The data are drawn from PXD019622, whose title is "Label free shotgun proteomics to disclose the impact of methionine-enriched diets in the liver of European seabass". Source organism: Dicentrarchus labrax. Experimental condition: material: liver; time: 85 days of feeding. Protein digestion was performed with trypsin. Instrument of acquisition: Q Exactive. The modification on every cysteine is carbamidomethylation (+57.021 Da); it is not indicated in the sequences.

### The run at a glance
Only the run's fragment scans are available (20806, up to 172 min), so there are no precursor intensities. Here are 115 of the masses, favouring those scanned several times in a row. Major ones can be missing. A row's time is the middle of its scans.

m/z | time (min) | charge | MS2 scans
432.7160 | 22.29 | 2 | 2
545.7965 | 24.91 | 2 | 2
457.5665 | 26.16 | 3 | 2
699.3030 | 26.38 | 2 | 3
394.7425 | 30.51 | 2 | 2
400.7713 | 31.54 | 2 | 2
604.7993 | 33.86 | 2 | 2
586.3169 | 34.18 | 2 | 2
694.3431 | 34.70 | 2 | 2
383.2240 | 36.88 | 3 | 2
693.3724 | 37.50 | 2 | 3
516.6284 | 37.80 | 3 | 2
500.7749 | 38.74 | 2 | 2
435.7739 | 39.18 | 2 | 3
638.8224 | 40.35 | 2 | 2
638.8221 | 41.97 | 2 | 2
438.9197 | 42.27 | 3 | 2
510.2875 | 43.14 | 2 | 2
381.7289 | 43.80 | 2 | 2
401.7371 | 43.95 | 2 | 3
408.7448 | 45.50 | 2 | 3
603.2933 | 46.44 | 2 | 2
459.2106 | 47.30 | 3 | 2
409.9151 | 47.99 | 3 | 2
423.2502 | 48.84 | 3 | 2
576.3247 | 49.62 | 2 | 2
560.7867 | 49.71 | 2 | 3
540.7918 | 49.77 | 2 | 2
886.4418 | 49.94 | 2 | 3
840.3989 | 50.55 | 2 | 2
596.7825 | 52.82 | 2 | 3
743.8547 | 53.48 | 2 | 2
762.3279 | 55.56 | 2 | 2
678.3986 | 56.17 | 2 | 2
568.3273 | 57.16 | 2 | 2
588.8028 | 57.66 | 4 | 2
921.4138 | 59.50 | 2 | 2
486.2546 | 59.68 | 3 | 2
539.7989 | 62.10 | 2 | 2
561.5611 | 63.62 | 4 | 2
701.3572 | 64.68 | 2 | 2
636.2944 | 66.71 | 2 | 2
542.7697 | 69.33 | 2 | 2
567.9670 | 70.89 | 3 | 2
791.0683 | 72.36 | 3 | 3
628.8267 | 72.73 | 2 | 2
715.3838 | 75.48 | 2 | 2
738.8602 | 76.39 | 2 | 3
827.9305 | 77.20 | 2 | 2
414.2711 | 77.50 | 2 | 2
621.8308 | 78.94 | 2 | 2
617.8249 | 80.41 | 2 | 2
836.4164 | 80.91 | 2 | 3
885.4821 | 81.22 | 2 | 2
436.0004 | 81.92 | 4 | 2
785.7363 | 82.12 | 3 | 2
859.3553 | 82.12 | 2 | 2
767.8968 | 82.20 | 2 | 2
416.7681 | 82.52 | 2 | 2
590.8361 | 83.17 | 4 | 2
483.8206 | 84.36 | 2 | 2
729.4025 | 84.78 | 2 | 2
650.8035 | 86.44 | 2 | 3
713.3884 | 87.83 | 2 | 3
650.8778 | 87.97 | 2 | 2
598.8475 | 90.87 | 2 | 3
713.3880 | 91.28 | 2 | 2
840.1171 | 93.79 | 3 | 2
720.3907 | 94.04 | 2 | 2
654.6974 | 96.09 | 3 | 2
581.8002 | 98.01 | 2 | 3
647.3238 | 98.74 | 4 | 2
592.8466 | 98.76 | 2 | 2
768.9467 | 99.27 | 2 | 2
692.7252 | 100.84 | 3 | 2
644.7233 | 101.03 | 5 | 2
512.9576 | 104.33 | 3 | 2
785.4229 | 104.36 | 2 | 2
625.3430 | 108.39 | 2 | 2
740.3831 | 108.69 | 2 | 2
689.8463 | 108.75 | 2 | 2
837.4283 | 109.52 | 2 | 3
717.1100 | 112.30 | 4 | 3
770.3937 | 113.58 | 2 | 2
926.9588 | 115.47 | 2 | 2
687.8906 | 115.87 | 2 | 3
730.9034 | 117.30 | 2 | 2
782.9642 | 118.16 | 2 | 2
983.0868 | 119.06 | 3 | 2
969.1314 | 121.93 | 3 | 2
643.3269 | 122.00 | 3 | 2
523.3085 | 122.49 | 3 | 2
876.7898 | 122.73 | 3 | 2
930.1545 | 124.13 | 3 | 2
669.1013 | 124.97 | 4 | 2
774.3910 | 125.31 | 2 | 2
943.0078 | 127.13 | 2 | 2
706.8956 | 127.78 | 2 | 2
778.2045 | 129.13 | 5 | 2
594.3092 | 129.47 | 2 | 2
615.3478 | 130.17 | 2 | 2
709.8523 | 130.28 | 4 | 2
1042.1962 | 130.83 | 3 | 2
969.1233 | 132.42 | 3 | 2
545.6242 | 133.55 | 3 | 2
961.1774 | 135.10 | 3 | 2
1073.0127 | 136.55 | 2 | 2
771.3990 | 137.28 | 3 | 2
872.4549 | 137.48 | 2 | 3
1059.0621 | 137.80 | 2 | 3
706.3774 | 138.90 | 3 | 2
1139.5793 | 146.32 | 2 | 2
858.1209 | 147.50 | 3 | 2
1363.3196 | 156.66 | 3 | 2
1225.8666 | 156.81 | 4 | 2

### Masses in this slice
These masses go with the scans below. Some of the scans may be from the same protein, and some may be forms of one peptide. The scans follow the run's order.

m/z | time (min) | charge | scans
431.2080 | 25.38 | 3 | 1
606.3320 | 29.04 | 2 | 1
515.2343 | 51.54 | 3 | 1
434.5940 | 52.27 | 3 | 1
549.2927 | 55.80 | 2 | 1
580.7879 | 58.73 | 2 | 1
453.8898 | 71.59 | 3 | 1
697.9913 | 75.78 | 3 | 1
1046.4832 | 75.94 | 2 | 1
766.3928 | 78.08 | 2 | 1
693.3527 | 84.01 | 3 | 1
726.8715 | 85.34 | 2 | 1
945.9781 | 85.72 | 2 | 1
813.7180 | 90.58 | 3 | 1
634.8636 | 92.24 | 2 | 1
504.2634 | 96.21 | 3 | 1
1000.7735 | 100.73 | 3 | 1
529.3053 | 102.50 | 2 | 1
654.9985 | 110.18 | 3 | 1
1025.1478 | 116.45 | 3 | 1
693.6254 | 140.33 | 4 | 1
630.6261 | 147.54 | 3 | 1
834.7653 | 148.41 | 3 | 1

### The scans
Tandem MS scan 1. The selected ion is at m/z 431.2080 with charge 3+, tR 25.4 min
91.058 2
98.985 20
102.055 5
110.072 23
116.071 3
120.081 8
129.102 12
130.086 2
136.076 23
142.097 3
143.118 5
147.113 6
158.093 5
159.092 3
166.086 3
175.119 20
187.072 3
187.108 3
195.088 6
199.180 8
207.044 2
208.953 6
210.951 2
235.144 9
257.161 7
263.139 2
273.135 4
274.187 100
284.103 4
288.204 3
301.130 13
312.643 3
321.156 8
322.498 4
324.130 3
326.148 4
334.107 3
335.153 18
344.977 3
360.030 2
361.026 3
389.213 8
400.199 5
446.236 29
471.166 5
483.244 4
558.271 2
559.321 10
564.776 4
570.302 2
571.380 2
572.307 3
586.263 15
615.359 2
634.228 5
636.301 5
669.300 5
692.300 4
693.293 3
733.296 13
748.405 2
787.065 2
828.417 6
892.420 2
Sequence: no peptide assigned

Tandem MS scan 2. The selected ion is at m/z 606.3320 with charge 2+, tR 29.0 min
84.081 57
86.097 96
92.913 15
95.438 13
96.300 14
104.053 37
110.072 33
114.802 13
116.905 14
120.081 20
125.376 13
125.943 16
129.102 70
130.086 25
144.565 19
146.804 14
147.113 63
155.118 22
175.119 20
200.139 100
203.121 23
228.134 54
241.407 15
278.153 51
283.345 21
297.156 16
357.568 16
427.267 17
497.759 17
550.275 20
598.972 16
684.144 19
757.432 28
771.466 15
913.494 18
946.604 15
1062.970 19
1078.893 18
Sequence: NLANHSVVVMK (confidence 99%)
Peak annotations:
84.08: imm K-NH3
86.10: imm L/I
104.05: imm M
110.07: imm H
129.10: y1-H2O
130.09: y1-NH3
147.11: y1
200.14: a2
228.13: b2
278.15: y2
550.28: b5
913.49: y8

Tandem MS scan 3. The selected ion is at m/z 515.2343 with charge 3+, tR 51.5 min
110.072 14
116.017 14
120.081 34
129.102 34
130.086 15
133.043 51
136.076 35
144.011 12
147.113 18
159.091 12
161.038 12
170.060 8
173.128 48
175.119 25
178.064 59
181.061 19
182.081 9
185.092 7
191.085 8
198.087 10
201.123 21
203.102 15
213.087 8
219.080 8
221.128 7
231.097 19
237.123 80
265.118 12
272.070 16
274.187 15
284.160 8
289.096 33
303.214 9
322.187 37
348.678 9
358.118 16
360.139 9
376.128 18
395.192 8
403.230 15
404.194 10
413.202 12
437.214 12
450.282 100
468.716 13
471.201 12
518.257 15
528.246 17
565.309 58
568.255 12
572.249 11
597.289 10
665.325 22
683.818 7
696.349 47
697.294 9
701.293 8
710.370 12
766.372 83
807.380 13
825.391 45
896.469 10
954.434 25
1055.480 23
Sequence: CQSLTEEMDFRK (confidence 99%)
Peak annotations:
120.08: imm F
129.10: y1-H2O
130.09: y1-NH3
133.04: a1
147.11: y1
173.13: SL-CO internal
201.12: SL internal
203.10: TE-CO internal
213.09: TE-H2O internal
231.10: TE internal
272.07: b2-NH3
289.10: b2
303.21: y2
348.68: y5^2+
358.12: b3-H2O
360.14: TEE internal
376.13: b3
404.19: y6-H2O^2+
413.20: y6^2+
450.28: y3
468.72: y7-H2O^2+
471.20: b4-H2O
528.25: y8^2+
565.31: y4
572.25: b5-H2O
683.82: y11-NH3^2+
696.35: y5
701.29: b6-H2O
807.38: y6-H2O
825.39: y6
954.43: y7
1055.48: y8

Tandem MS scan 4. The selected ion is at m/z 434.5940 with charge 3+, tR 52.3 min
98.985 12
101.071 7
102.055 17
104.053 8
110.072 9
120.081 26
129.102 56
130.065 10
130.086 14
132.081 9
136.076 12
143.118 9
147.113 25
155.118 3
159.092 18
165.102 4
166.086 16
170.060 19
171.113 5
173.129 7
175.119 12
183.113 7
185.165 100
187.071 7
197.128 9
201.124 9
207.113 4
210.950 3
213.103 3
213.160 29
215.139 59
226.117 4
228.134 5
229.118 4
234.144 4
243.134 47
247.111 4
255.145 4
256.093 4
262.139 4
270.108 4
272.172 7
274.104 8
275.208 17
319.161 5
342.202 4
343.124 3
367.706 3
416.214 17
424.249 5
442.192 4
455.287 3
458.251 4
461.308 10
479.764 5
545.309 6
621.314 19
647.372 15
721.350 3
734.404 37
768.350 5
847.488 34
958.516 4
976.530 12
Sequence: LVLELSGESVKK (confidence 99%)
Peak annotations:
102.06: imm E
129.10: y1-H2O
130.09: y1-NH3
147.11: y1
185.17: a2
213.16: b2
256.09: SGE-H2O internal
274.10: SGE internal
275.21: y2
342.20: VLE internal
367.71: y7^2+
424.25: y8^2+
455.29: b4
461.31: y4
479.76: y9-H2O^2+
545.31: y10^2+
647.37: y6
734.40: y7
847.49: y8
958.52: y9-H2O
976.53: y9

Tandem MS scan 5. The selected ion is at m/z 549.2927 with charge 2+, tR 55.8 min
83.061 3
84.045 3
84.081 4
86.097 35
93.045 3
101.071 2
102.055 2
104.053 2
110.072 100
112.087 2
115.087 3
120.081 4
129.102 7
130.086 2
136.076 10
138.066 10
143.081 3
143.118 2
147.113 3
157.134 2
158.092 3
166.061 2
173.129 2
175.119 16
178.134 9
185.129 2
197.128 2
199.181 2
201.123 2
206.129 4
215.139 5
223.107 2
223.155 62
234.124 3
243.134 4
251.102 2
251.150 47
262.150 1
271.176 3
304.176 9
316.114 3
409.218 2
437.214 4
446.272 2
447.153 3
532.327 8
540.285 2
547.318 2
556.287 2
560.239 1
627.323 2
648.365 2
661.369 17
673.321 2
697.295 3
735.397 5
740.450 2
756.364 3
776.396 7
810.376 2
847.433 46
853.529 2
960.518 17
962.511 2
Sequence: HLADEMLLR (confidence 99%)
Peak annotations:
84.05: imm E-H2O
86.10: imm L/I
102.06: imm E
104.05: imm M
110.07: imm H
112.09: imm R-NH3
157.13: LA-CO internal
158.09: y1-NH3
175.12: y1
185.13: LA internal
223.16: a2
251.15: b2
271.18: y2-NH3
304.18: b3-H2O
316.11: ADE internal
409.22: a4
437.21: b4
447.15: ADEM internal
532.33: y4
540.29: prec-H2O^2+
661.37: y5
697.30: b6
776.40: y6
810.38: b7
847.43: y7
960.52: y8

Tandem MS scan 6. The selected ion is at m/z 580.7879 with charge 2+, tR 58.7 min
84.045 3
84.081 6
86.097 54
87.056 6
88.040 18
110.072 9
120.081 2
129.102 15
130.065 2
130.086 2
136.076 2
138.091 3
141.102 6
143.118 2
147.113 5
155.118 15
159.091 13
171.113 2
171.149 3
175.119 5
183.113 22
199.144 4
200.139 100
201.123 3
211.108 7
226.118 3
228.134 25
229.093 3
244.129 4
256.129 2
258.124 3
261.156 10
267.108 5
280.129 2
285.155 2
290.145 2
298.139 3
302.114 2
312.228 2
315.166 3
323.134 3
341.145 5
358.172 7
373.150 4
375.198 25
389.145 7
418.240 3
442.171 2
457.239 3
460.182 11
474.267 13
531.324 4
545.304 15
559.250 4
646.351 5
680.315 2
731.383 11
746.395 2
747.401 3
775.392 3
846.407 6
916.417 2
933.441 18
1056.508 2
Sequence: NLSDWAVNNK (confidence 99%)
Peak annotations:
84.08: imm K-NH3
86.10: imm L/I
87.06: a1
88.04: imm D
129.10: y1-H2O
130.09: y1-NH3
143.12: AV-CO internal
147.11: y1
159.09: imm W
171.11: AV internal
183.11: LS-H2O internal
200.14: a2
201.12: LS internal
211.11: b2-NH3
228.13: b2
229.09: NN internal
244.13: y2-NH3
258.12: WA internal
261.16: y2
285.16: AVN internal
298.14: b3-NH3
302.11: DW internal
315.17: b3
358.17: y3-NH3
373.15: DWA internal
375.20: y3
389.15: SDW internal
457.24: y4-NH3
460.18: SDWA internal
474.27: y4
545.30: y5
731.38: y6
846.41: y7
916.42: y8-NH3
933.44: y8
Probable co-eluting peptide: HEWQVNGLEDLKDR/3 at m/z 580.29, with y1 175.12, b2 267.11, y2 290.15, y3 418.24, y4 531.32, y5 646.35, b5 680.32, y6 775.39

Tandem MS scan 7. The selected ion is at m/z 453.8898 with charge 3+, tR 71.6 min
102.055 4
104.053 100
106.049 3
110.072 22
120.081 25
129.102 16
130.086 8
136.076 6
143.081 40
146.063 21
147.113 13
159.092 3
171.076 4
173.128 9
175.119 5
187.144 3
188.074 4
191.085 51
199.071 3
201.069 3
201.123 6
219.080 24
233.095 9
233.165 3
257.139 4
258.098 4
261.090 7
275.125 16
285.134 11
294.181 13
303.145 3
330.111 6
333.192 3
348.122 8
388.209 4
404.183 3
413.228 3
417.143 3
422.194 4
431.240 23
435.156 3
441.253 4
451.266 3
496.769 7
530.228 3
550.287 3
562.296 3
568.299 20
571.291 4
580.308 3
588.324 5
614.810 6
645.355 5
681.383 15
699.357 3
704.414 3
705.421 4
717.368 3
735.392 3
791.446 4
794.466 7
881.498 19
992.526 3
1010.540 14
Sequence: MSMESLIHHFK (confidence 99%)
Peak annotations:
102.06: imm E
104.05: imm M
110.07: imm H
120.08: imm F
129.10: y1-H2O
130.09: y1-NH3
147.11: y1
173.13: SL-CO internal
191.09: a2
201.07: b2-H2O
201.12: SL internal
219.08: b2
233.10: ME-CO internal
257.14: HF-CO internal
261.09: ME internal
275.13: HH internal
285.13: HF internal
294.18: y2
330.11: SME-H2O internal
348.12: SME internal
388.21: IHH internal
413.23: y3-H2O
422.19: HHF internal
431.24: y3
435.16: SMES internal
441.25: y7^2+
451.27: SLIH internal
496.77: y8-H2O^2+
550.29: y4-H2O
568.30: y4
571.29: y9^2+
614.81: y10^2+
681.38: y5
794.47: y6
881.50: y7
992.53: y8-H2O
1010.54: y8

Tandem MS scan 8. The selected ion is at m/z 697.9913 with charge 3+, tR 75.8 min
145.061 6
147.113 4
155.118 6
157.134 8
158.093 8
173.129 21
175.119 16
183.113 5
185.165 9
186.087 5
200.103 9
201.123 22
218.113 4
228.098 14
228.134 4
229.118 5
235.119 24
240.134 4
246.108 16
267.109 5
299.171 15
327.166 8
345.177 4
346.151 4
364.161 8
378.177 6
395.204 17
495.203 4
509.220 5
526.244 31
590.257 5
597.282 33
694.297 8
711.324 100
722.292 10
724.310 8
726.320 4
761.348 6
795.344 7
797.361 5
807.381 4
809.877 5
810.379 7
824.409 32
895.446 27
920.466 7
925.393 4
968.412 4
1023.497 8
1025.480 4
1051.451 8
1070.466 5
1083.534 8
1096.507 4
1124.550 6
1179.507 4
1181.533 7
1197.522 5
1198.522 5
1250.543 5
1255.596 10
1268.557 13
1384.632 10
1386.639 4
Sequence: SGTVEPHEMTQAINAMGYR (confidence 99%)
Peak annotations:
145.06: b2
158.09: y1-NH3
173.13: TV-CO internal
175.12: y1
183.11: TV-H2O internal
186.09: NA internal
200.10: QA internal
201.12: TV internal
218.11: a3
228.10: b3-H2O
228.13: IN internal
229.12: VE internal
235.12: PH internal
246.11: b3
267.11: HE internal
299.17: AIN internal
327.17: b4-H2O
345.18: b4
346.15: EPH-H2O internal
364.16: EPH internal
378.18: y3-NH3
395.20: y3
495.20: PHEM internal
509.22: y4-NH3
526.24: y4
590.26: b11-H2O^2+
597.28: y5
694.30: y6-NH3
711.32: y6
724.31: PHEMTQ internal
761.35: y13^2+
807.38: y7-NH3
809.88: y14^2+
810.38: y14^2+ M+1
824.41: y7
895.45: y8
968.41: b9
1023.50: y9
1051.45: b10-H2O
1124.55: y10
1179.51: b11-H2O
1197.52: b11
1198.52: b11 M+1
1250.54: b12-H2O
1255.60: y11
1268.56: b12
1384.63: y12

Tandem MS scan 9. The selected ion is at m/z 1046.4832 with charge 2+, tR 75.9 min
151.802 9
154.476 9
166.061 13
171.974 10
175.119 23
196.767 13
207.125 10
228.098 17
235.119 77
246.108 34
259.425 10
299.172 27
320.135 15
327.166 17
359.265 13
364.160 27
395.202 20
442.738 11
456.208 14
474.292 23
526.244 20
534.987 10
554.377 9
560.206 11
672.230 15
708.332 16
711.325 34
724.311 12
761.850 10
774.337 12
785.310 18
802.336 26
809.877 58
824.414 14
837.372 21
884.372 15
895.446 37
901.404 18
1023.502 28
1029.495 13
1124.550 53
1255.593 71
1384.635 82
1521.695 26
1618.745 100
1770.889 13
Same neutral mass as scan 8, in a different charge state and at about the same time. Recurring here: scan 8's y6, y7, y8, y9, y10, y11, y12 and y14^2+.
Sequence: SGTVEPHEMTQAINAMGYR (confidence 99%)
Peak annotations:
175.12: y1
207.13: PH-CO internal
228.10: b3-H2O
235.12: PH internal
246.11: b3
299.17: AIN internal
327.17: b4-H2O
364.16: EPH internal
395.20: y3
456.21: b5-H2O
526.24: y4
708.33: b7
711.33: y6
724.31: PHEMTQ internal
809.88: y14^2+
824.41: y7
837.37: b8
895.45: y8
1023.50: y9
1124.55: y10
1255.59: y11
1384.64: y12
1521.70: y13
1618.75: y14

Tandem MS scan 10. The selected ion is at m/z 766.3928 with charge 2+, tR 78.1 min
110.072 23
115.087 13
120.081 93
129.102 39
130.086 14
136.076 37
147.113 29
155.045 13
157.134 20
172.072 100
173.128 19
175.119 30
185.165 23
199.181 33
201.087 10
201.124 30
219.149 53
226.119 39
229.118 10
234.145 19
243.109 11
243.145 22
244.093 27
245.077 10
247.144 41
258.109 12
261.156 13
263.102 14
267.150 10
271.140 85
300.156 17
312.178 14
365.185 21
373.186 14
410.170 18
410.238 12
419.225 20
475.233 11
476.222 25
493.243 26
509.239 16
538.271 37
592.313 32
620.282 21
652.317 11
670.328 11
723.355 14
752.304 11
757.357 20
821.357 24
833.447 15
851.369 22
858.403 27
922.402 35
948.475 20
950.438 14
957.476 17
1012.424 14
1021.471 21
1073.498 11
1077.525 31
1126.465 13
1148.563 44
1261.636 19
Sequence: GNVLAEDQIVQMSK (confidence 99%)
Peak annotations:
129.10: y1-H2O
130.09: y1-NH3
147.11: y1
155.05: b2-NH3
172.07: b2
234.15: y2
243.15: a3
271.14: b3
365.19: y3
475.23: y4-H2O
476.22: y4-NH3
493.24: y4
592.31: y5
833.45: y7
948.48: y8
1077.53: y9
1148.56: y10
1261.64: y11

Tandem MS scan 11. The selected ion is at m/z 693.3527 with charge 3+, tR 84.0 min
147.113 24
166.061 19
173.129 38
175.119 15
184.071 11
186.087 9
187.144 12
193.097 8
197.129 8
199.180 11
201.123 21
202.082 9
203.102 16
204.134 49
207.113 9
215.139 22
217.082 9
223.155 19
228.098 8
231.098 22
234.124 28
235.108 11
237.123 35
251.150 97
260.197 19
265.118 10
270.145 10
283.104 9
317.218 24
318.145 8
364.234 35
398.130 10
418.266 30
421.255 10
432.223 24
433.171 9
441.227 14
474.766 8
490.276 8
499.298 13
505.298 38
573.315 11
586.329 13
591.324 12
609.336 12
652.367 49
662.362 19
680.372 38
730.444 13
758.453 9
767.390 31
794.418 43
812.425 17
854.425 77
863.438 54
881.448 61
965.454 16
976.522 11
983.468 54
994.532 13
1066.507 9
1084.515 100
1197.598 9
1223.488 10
Sequence: LHLGSTANSLTESDFSTLGK (confidence 99%)
Peak annotations:
147.11: y1
184.07: NS-H2O internal
186.09: AN internal
187.14: LT-CO internal
197.13: LT-H2O internal
201.12: y4-NH3^2+
202.08: NS internal
203.10: TE-CO internal
204.13: y2
207.11: FS-CO internal
215.14: LT internal
217.08: ES internal
223.16: a2
231.10: TE internal
235.11: FS internal
251.15: b2
317.22: y3
364.23: b3
418.27: y4
421.26: b4
432.22: b9-H2O^2+
441.23: b9^2+
490.28: b5-H2O
505.30: y5
591.32: b6-H2O
609.34: b6
652.37: y6
662.36: b7-H2O
680.37: b7
767.39: y7
794.42: b8
854.43: y8
863.44: b9-H2O
881.45: b9
965.45: y9-H2O
976.52: b10-H2O
983.47: y9
994.53: b10
1066.51: y10-H2O
1084.52: y10
1197.60: y11

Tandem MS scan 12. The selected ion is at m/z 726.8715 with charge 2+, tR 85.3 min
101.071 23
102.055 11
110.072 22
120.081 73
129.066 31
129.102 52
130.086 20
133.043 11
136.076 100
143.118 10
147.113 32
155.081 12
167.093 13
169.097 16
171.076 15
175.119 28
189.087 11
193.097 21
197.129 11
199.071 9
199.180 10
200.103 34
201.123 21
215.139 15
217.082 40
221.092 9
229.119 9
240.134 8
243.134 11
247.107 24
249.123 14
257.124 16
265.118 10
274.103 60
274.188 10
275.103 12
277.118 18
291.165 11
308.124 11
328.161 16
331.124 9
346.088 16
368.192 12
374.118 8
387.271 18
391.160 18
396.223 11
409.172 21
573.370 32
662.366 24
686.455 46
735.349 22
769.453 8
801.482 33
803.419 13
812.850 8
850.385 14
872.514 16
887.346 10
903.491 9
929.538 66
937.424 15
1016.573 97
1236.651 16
Sequence: TDGYSGADISVIVR (confidence 99%)
Peak annotations:
101.07: GA-CO internal
129.07: GA internal
136.08: imm Y
175.12: y1
189.09: a2
193.10: GY-CO internal
199.07: b2-H2O
201.12: IS internal
217.08: b2
221.09: GY internal
229.12: DI internal
274.10: b3
274.19: y2
308.12: GYS internal
331.12: SGAD internal
387.27: y3
573.37: y5
686.46: y6
801.48: y7
872.51: y8
929.54: y9
1016.57: y10
1236.65: y12

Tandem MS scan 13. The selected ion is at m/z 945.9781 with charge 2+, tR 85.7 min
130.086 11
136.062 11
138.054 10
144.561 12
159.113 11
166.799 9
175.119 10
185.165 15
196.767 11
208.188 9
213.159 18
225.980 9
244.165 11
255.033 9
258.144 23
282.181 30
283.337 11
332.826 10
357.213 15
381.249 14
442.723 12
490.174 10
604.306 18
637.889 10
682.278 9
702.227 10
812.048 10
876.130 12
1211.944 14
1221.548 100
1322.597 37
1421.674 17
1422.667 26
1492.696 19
Sequence: VISVAVTPNGYADAVSGDR (confidence 90%)
Peak annotations:
175.12: y1
185.17: a2
213.16: b2
258.14: SVA internal
282.18: b3-H2O
357.21: SVAV internal
381.25: b4-H2O
604.31: y6
1221.55: y12
1322.60: y13
1421.67: y14
1422.67: y14 M+1
1492.70: y15

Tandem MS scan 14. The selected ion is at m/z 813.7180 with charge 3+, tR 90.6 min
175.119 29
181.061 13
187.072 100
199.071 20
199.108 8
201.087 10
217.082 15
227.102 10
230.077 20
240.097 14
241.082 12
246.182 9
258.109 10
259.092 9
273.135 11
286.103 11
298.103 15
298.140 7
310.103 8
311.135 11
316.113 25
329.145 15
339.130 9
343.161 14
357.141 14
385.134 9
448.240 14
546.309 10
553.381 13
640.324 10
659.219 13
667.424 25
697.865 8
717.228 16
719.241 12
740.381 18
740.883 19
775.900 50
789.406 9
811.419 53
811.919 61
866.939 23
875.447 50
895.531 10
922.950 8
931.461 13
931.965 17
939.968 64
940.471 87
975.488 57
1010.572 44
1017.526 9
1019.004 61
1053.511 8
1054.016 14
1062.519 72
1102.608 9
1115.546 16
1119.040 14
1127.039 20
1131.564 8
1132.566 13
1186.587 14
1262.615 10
Sequence: GEESSAEQAASLFGASELESQRR (confidence 99%)
Peak annotations:
175.12: y1
187.07: b2
199.07: ES-H2O internal
201.09: AE internal
217.08: ES internal
240.10: EQ-H2O internal
241.08: EE-H2O internal
258.11: EQ internal
259.09: EE internal
298.10: b3-H2O
311.14: AEQ-H2O internal
316.11: b3
329.15: AEQ internal
385.13: b4-H2O
546.31: y4
640.32: y11^2+
740.38: y13^2+
740.88: y13^2+ M+1
775.90: y14^2+
811.42: y15^2+
811.92: y15^2+ M+1
866.94: y16-NH3^2+
875.45: y16^2+
931.46: y17-NH3^2+
931.97: y17-NH3^2+ M+1
939.97: y17^2+
940.47: y17^2+ M+1
975.49: y18^2+
1019.00: y19^2+
1053.51: y20-H2O^2+
1054.02: y20-NH3^2+
1062.52: y20^2+
1115.55: y10-NH3
1127.04: y21^2+
1132.57: y10
1262.62: y11-NH3

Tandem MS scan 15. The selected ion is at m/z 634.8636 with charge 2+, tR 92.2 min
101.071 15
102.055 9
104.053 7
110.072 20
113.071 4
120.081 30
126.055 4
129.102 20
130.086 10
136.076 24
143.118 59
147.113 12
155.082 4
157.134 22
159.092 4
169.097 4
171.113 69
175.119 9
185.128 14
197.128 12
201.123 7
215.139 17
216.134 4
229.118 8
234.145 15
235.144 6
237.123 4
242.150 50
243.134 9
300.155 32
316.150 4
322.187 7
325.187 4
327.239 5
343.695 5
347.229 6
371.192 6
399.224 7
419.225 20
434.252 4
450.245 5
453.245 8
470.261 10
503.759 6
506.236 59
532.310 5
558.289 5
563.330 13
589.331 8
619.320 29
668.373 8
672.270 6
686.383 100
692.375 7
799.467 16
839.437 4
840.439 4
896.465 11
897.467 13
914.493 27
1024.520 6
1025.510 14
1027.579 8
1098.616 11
Sequence: AVAIDLPGLGQSK (confidence 99%)
Peak annotations:
101.07: imm Q
129.10: y1-H2O
130.09: y1-NH3
143.12: a2
147.11: y1
155.08: PG internal
157.13: AI-CO internal
171.11: b2
185.13: AI internal
201.12: ID-CO internal
216.13: y2-H2O
229.12: ID internal
234.15: y2
242.15: b3
300.16: AID internal
325.19: PGLG internal
343.70: y7^2+
399.22: VAID internal
419.23: y4
453.25: PGLGQ internal
470.26: b5
532.31: y5
589.33: y6
668.37: y7-H2O
686.38: y7
799.47: y8
897.47: y9-NH3
914.49: y9
1027.58: y10
1098.62: y11
Probable co-eluting peptide: LEQGFELQFR/2 at m/z 633.83, with y1 175.12, b2 243.13, y2 322.19, b3 371.19, y3 450.25, y4 563.33, y5 692.38, y6 839.44, y7 896.47, y8 1024.52

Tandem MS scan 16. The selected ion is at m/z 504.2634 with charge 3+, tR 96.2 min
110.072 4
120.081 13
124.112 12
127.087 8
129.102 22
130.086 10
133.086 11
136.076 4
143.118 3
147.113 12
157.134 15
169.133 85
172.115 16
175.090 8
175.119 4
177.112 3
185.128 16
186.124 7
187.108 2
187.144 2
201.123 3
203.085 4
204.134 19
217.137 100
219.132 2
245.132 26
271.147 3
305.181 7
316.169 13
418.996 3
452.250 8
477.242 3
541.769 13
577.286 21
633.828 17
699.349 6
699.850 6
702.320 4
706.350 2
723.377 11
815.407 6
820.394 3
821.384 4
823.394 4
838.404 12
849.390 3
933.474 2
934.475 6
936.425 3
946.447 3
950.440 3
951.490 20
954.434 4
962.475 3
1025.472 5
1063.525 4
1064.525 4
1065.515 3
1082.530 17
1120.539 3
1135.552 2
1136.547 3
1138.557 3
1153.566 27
Sequence: IMIAMLDRDFTGK (confidence 99%)
Peak annotations:
120.08: imm F
129.10: y1-H2O
130.09: y1-NH3
147.11: y1
157.13: IA-CO internal
175.09: AM-CO internal
185.13: IA internal
186.12: y2-H2O
187.11: y2-NH3
203.09: AM internal
204.13: y2
217.14: a2
245.13: b2
305.18: y3
316.17: MIA internal
452.25: y4
541.77: y9^2+
577.29: y10^2+
633.83: y11^2+
699.35: y12^2+
699.85: y12^2+ M+1
706.35: y6-NH3
723.38: y6
820.39: y7-H2O
821.38: y7-NH3
838.40: y7
933.47: y8-H2O
951.49: y8
1064.53: y9-H2O
1082.53: y9
1135.55: y10-H2O
1136.55: y10-NH3
1153.57: y10

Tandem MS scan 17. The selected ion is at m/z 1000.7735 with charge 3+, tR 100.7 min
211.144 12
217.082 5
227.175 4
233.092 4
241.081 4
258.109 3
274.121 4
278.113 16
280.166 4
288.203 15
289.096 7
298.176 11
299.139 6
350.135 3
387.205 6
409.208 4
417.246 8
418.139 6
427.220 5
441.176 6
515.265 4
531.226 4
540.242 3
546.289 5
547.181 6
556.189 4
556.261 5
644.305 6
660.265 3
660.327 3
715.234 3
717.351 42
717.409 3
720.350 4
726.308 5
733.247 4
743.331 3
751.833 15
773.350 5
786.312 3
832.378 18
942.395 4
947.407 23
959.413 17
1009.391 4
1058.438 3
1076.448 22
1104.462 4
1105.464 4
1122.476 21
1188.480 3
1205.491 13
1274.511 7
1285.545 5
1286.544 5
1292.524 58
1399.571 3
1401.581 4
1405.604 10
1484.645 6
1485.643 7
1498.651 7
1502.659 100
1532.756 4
Sequence: LLCQEEGEYYNVPISEEDDGNEELR (confidence 99%)
Peak annotations:
211.14: PI internal
217.08: SE internal
227.18: b2
258.11: QE internal
274.12: LC internal
278.11: YN internal
280.17: PIS-H2O internal
288.20: y2
289.10: CQ internal
298.18: PIS internal
350.14: GEY internal
387.21: b3
417.25: y3
418.14: CQE internal
427.22: PISE internal
441.18: YYN internal
515.27: b4
531.23: LCQE internal
540.24: YYNV internal
546.29: y4
547.18: CQEE internal
556.26: PISEE internal
644.31: b5
660.33: y5
717.35: y6
751.83: y13^2+
773.35: b6
832.38: y7
942.40: b8-NH3
947.41: y8
959.41: b8
1058.44: y9-H2O
1076.45: y9
1104.46: b9-H2O
1105.46: b9-H2O M+1
1122.48: b9
1205.49: y10
1274.51: y11-H2O
1285.55: b10
1286.54: b10 M+1
1292.52: y11
1399.57: b11
1405.60: y12
1484.65: y13-H2O
1485.64: y13-NH3
1498.65: b12
1502.66: y13

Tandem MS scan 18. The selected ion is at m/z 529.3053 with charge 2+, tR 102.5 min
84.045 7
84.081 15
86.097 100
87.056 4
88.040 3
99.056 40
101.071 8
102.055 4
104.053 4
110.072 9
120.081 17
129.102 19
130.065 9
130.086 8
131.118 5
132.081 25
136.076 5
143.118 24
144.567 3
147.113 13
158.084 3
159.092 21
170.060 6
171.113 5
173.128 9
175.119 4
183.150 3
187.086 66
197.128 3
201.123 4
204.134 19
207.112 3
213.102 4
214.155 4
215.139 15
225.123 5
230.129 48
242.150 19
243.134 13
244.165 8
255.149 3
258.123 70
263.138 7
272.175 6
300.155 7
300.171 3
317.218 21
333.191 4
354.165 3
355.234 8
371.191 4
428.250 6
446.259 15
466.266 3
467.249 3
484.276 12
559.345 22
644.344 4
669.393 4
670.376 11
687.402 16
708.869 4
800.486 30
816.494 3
Sequence: AWLQIELGK (confidence 99%)
Peak annotations:
84.05: imm E-H2O
84.08: imm K-NH3
86.10: imm L/I
101.07: imm Q
102.06: imm E
129.10: y1-H2O
130.09: y1-NH3
143.12: LG-CO internal
147.11: y1
159.09: imm W
171.11: LG internal
204.13: y2
214.16: LQ-CO internal
215.14: IE-CO internal
225.12: IE-H2O internal
230.13: a2
242.15: LQ internal
243.13: IE internal
258.12: b2
272.18: WL-CO internal
300.16: ELG internal
300.17: WL internal
317.22: y3
355.23: LQI internal
371.19: QIE internal
428.25: y4-H2O
446.26: y4
484.28: LQIE internal
559.35: y5
669.39: y6-H2O
670.38: y6-NH3
687.40: y6
800.49: y7

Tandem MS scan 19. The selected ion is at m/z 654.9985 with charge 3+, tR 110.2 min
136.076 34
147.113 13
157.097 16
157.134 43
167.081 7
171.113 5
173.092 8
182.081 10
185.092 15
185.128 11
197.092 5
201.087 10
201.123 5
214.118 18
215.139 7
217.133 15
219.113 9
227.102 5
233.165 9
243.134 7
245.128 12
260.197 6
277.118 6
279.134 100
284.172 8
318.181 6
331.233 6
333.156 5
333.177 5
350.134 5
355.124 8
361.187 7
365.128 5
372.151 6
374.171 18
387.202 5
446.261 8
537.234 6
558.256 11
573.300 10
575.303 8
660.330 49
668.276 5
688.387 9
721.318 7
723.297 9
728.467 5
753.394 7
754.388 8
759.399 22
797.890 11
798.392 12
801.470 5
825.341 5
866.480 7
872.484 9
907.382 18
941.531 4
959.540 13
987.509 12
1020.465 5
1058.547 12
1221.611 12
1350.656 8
Sequence: AIPSPFEYADLVSSTTHK (confidence 99%)
Peak annotations:
136.08: imm Y
147.11: y1
157.13: a2
185.13: b2
284.17: y2
350.13: YAD internal
374.17: PFE internal
537.23: PFEY internal
558.26: PSPFE internal
573.30: y5
660.33: y6
721.32: PSPFEY internal
723.30: PFEYAD internal
759.40: y7
797.89: y14^2+
798.39: y14^2+ M+1
872.48: y8
987.51: y9
1058.55: y10
1221.61: y11
1350.66: y12

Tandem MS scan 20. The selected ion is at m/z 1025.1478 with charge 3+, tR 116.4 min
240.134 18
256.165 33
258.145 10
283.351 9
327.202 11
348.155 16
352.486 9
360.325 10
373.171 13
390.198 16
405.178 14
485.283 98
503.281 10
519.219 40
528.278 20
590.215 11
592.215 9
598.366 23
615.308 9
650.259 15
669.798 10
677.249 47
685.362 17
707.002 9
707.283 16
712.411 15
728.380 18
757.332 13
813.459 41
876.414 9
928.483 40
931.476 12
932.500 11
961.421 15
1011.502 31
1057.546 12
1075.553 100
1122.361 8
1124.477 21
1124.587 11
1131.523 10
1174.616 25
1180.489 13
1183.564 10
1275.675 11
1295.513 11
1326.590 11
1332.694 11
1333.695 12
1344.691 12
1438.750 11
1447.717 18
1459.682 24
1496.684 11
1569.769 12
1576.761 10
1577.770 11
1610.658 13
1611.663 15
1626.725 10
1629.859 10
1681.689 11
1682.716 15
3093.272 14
Sequence: KGENVSCWYTGTLEDGTVFDTNIPAAAR selected as M+1 (confidence 98%)
Peak annotations:
240.13: PAA internal
258.15: GTV internal
373.17: DGTV internal
485.28: y5
528.28: b5
598.37: y6
615.31: b6
712.41: y7
757.33: b7-H2O
813.46: y8
928.48: y9
961.42: b8
1057.55: y10-H2O
1075.55: y10
1124.48: b9
1174.62: y11
1275.68: y12
1332.69: y13
1333.70: y13 M+1
1447.72: y14
1496.68: b13
1576.76: y15
1577.77: y15 M+1

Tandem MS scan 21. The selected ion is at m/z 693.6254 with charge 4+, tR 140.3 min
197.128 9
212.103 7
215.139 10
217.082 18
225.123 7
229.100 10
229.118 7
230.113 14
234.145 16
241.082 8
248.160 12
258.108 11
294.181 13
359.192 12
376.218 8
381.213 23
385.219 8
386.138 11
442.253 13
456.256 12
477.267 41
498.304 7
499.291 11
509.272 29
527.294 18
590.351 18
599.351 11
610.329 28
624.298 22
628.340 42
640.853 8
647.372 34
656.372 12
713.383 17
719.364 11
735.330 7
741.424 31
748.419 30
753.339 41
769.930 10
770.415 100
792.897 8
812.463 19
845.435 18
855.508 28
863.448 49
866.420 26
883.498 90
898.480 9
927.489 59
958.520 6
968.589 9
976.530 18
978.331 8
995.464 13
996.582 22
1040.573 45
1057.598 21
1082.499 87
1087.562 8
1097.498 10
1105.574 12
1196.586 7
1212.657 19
Sequence: RGLEATLADLKEQLQELDTGITQTK (confidence 99%)
Peak annotations:
197.13: TL-H2O internal
212.10: TQ-H2O internal
215.14: TL internal
217.08: DT internal
229.12: DL internal
230.11: TQ internal
248.16: y2
258.11: EQ internal
359.19: y3-NH3
376.22: y3
456.26: b4
477.27: y4
499.29: LKEQ internal
527.29: b5
590.35: y5
610.33: b6-H2O
628.34: b6
647.37: y6
713.38: b13^2+
741.42: b7
748.42: y7
769.93: b14^2+
812.46: b8
845.44: y8-H2O
863.45: y8
898.48: b16^2+
927.49: b9
958.52: y9-H2O
976.53: y9
1040.57: b10
1087.56: y10-H2O
1105.57: y10

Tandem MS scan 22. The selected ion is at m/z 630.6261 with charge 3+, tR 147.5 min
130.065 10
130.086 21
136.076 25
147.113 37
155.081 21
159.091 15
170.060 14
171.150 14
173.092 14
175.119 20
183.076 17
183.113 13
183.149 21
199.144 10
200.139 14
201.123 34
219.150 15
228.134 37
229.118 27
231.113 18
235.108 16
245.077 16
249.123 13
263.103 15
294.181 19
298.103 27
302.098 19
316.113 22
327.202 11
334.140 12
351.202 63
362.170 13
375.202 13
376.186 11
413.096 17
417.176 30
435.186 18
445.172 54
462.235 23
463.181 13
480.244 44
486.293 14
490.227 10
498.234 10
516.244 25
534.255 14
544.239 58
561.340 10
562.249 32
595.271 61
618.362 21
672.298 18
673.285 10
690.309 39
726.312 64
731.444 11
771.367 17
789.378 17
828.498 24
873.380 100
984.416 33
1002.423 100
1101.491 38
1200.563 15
Sequence: EADFVQVVEFMDEGFK (confidence 99%)
Peak annotations:
130.09: y1-NH3
147.11: y1
171.15: VV-CO internal
173.09: a2
183.08: b2-H2O
199.14: VV internal
200.14: VQ-CO internal
201.12: VE-CO internal
228.13: VQ internal
229.12: VE internal
235.11: DF-CO internal
245.08: DE internal
263.10: DF internal
294.18: y2
298.10: b3-H2O
302.10: DEG internal
316.11: b3
327.20: VQV internal
334.14: ADF internal
351.20: y3
362.17: DFV internal
375.20: FVQ internal
376.19: VEF internal
435.19: a4
445.17: b4-H2O
462.24: y4-H2O
463.18: b4
480.24: y4
490.23: DFVQ internal
534.26: a5
544.24: b5-H2O
562.25: b5
595.27: y5
672.30: b6-H2O
673.29: b6-NH3
690.31: b6
726.31: y6
771.37: b7-H2O
789.38: b7
873.38: y7
984.42: y8-H2O
1002.42: y8
1101.49: y9
1200.56: y10

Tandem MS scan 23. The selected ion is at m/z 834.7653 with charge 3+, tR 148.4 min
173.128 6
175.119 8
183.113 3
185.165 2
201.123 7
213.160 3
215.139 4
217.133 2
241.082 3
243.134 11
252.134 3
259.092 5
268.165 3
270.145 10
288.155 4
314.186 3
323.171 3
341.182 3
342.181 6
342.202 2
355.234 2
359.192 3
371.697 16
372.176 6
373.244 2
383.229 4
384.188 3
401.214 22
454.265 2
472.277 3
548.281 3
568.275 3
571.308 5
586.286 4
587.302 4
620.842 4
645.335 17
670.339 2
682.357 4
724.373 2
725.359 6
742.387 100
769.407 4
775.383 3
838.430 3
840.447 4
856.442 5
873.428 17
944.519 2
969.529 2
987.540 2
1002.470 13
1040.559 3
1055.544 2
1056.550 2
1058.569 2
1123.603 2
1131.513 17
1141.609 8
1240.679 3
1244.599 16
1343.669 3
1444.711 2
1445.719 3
Sequence: LSSIASTDVLATVLEEMPPFPER (confidence 99%)
Peak annotations:
173.13: a2
175.12: y1
183.11: b2-H2O
185.17: VL-CO internal
201.12: b2
213.16: VL internal
215.14: LE-CO internal
241.08: EE-H2O internal
243.13: LE internal
259.09: EE internal
270.15: b3-H2O
288.16: b3
323.17: y5^2+
342.18: PPF internal
342.20: VLE internal
359.19: SSIA internal
371.70: y6^2+
372.18: LEE internal
383.23: b4-H2O
384.19: y3-NH3
401.21: y3
454.27: b5-H2O
472.28: b5
548.28: y4
568.28: PPFPE internal
645.34: y5
724.37: y6-H2O
725.36: y6-NH3
742.39: y6
775.38: b8
856.44: b9-H2O
873.43: y7
969.53: b10-H2O
987.54: b10
1002.47: y8
1040.56: b11-H2O
1058.57: b11
1131.51: y9
1141.61: b12-H2O
1240.68: b13-H2O
1244.60: y10
1343.67: y11
1444.71: y12
1445.72: y12 M+1

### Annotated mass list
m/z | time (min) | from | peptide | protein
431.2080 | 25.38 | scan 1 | unknown | -
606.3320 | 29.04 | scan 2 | NLANHSVVVMK | abhd14b
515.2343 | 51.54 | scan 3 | CQSLTEEMDFRK | lmnb1
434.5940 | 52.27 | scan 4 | LVLELSGESVKK | ndufs2
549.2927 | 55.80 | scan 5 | HLADEMLLR | lmnb1
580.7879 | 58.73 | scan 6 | NLSDWAVNNK | Si:ch211-153b23.5 (A0A8C4EHH5)
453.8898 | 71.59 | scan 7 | MSMESLIHHFK | ndufs2
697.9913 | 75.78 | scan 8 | SGTVEPHEMTQAINAMGYR | gca
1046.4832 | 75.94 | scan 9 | SGTVEPHEMTQAINAMGYR | gca
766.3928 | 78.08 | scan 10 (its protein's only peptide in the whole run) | GNVLAEDQIVQMSK | snf8 (rests on one peptide)
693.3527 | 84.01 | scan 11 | LHLGSTANSLTESDFSTLGK | vps4b
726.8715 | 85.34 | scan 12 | TDGYSGADISVIVR | vps4b
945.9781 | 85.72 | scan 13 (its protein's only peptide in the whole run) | VISVAVTPNGYADAVSGDR | jmjd7 (rests on one peptide)
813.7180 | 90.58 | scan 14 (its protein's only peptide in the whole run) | GEESSAEQAASLFGASELESQRR | enpp1 (rests on one peptide)
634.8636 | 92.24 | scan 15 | AVAIDLPGLGQSK | abhd14b
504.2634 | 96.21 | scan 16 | IMIAMLDRDFTGK | gca
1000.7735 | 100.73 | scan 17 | LLCQEEGEYYNVPISEEDDGNEELR | prkcaa
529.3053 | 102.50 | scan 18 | AWLQIELGK | lmnb1
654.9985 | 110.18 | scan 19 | AIPSPFEYADLVSSTTHK | SHMT2
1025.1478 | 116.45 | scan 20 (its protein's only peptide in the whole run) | KGENVSCWYTGTLEDGTVFDTNIPAAAR selected as M+1 | fkbp3 (rests on one peptide)
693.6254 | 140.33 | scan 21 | RGLEATLADLKEQLQELDTGITQTK | lmnb1
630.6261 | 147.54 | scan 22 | EADFVQVVEFMDEGFK | SHMT2
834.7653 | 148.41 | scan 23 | LSSIASTDVLATVLEEMPPFPER | AP-2 complex subunit alpha (A0A8P4KE59)

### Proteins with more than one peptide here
- Scans 2 and 15: 2 peptides of Putative protein-lysine deacylase ABHD14B (abhd14b, A0A8C4DBP6). These scans cover residues 65-77 and 176-186 of its 211 residues.
- Scans 3, 5, 18 and 21: 4 peptides of Lamin B1 (lmnb1, A0A8P4JWV4). These scans cover residues 98-106, 154-178, 180-188 and 195-206 of its 584 residues.
- Scans 4 and 7: 2 peptides of NADH dehydrogenase [ubiquinone] iron-sulfur protein 2, mitochondrial (ndufs2, A0A8C4IM07). These scans cover residues 100-111 and 376-386 of its 466 residues.
- Scans 8, 9 and 16: 2 peptides of Grancalcin (gca, A0A8P4KTW0). These scans cover residues 125-137 and 165-183 of its 246 residues.
- Scans 11 and 12: 2 peptides of vesicle-fusing ATPase (vps4b, A0A8C4EU96). These scans cover residues 377-396 and 398-411 of its 509 residues.
- Scans 19 and 22: 2 peptides of Serine hydroxymethyltransferase (SHMT2, E6ZF77). These scans cover residues 273-290 and 447-462 of its 513 residues.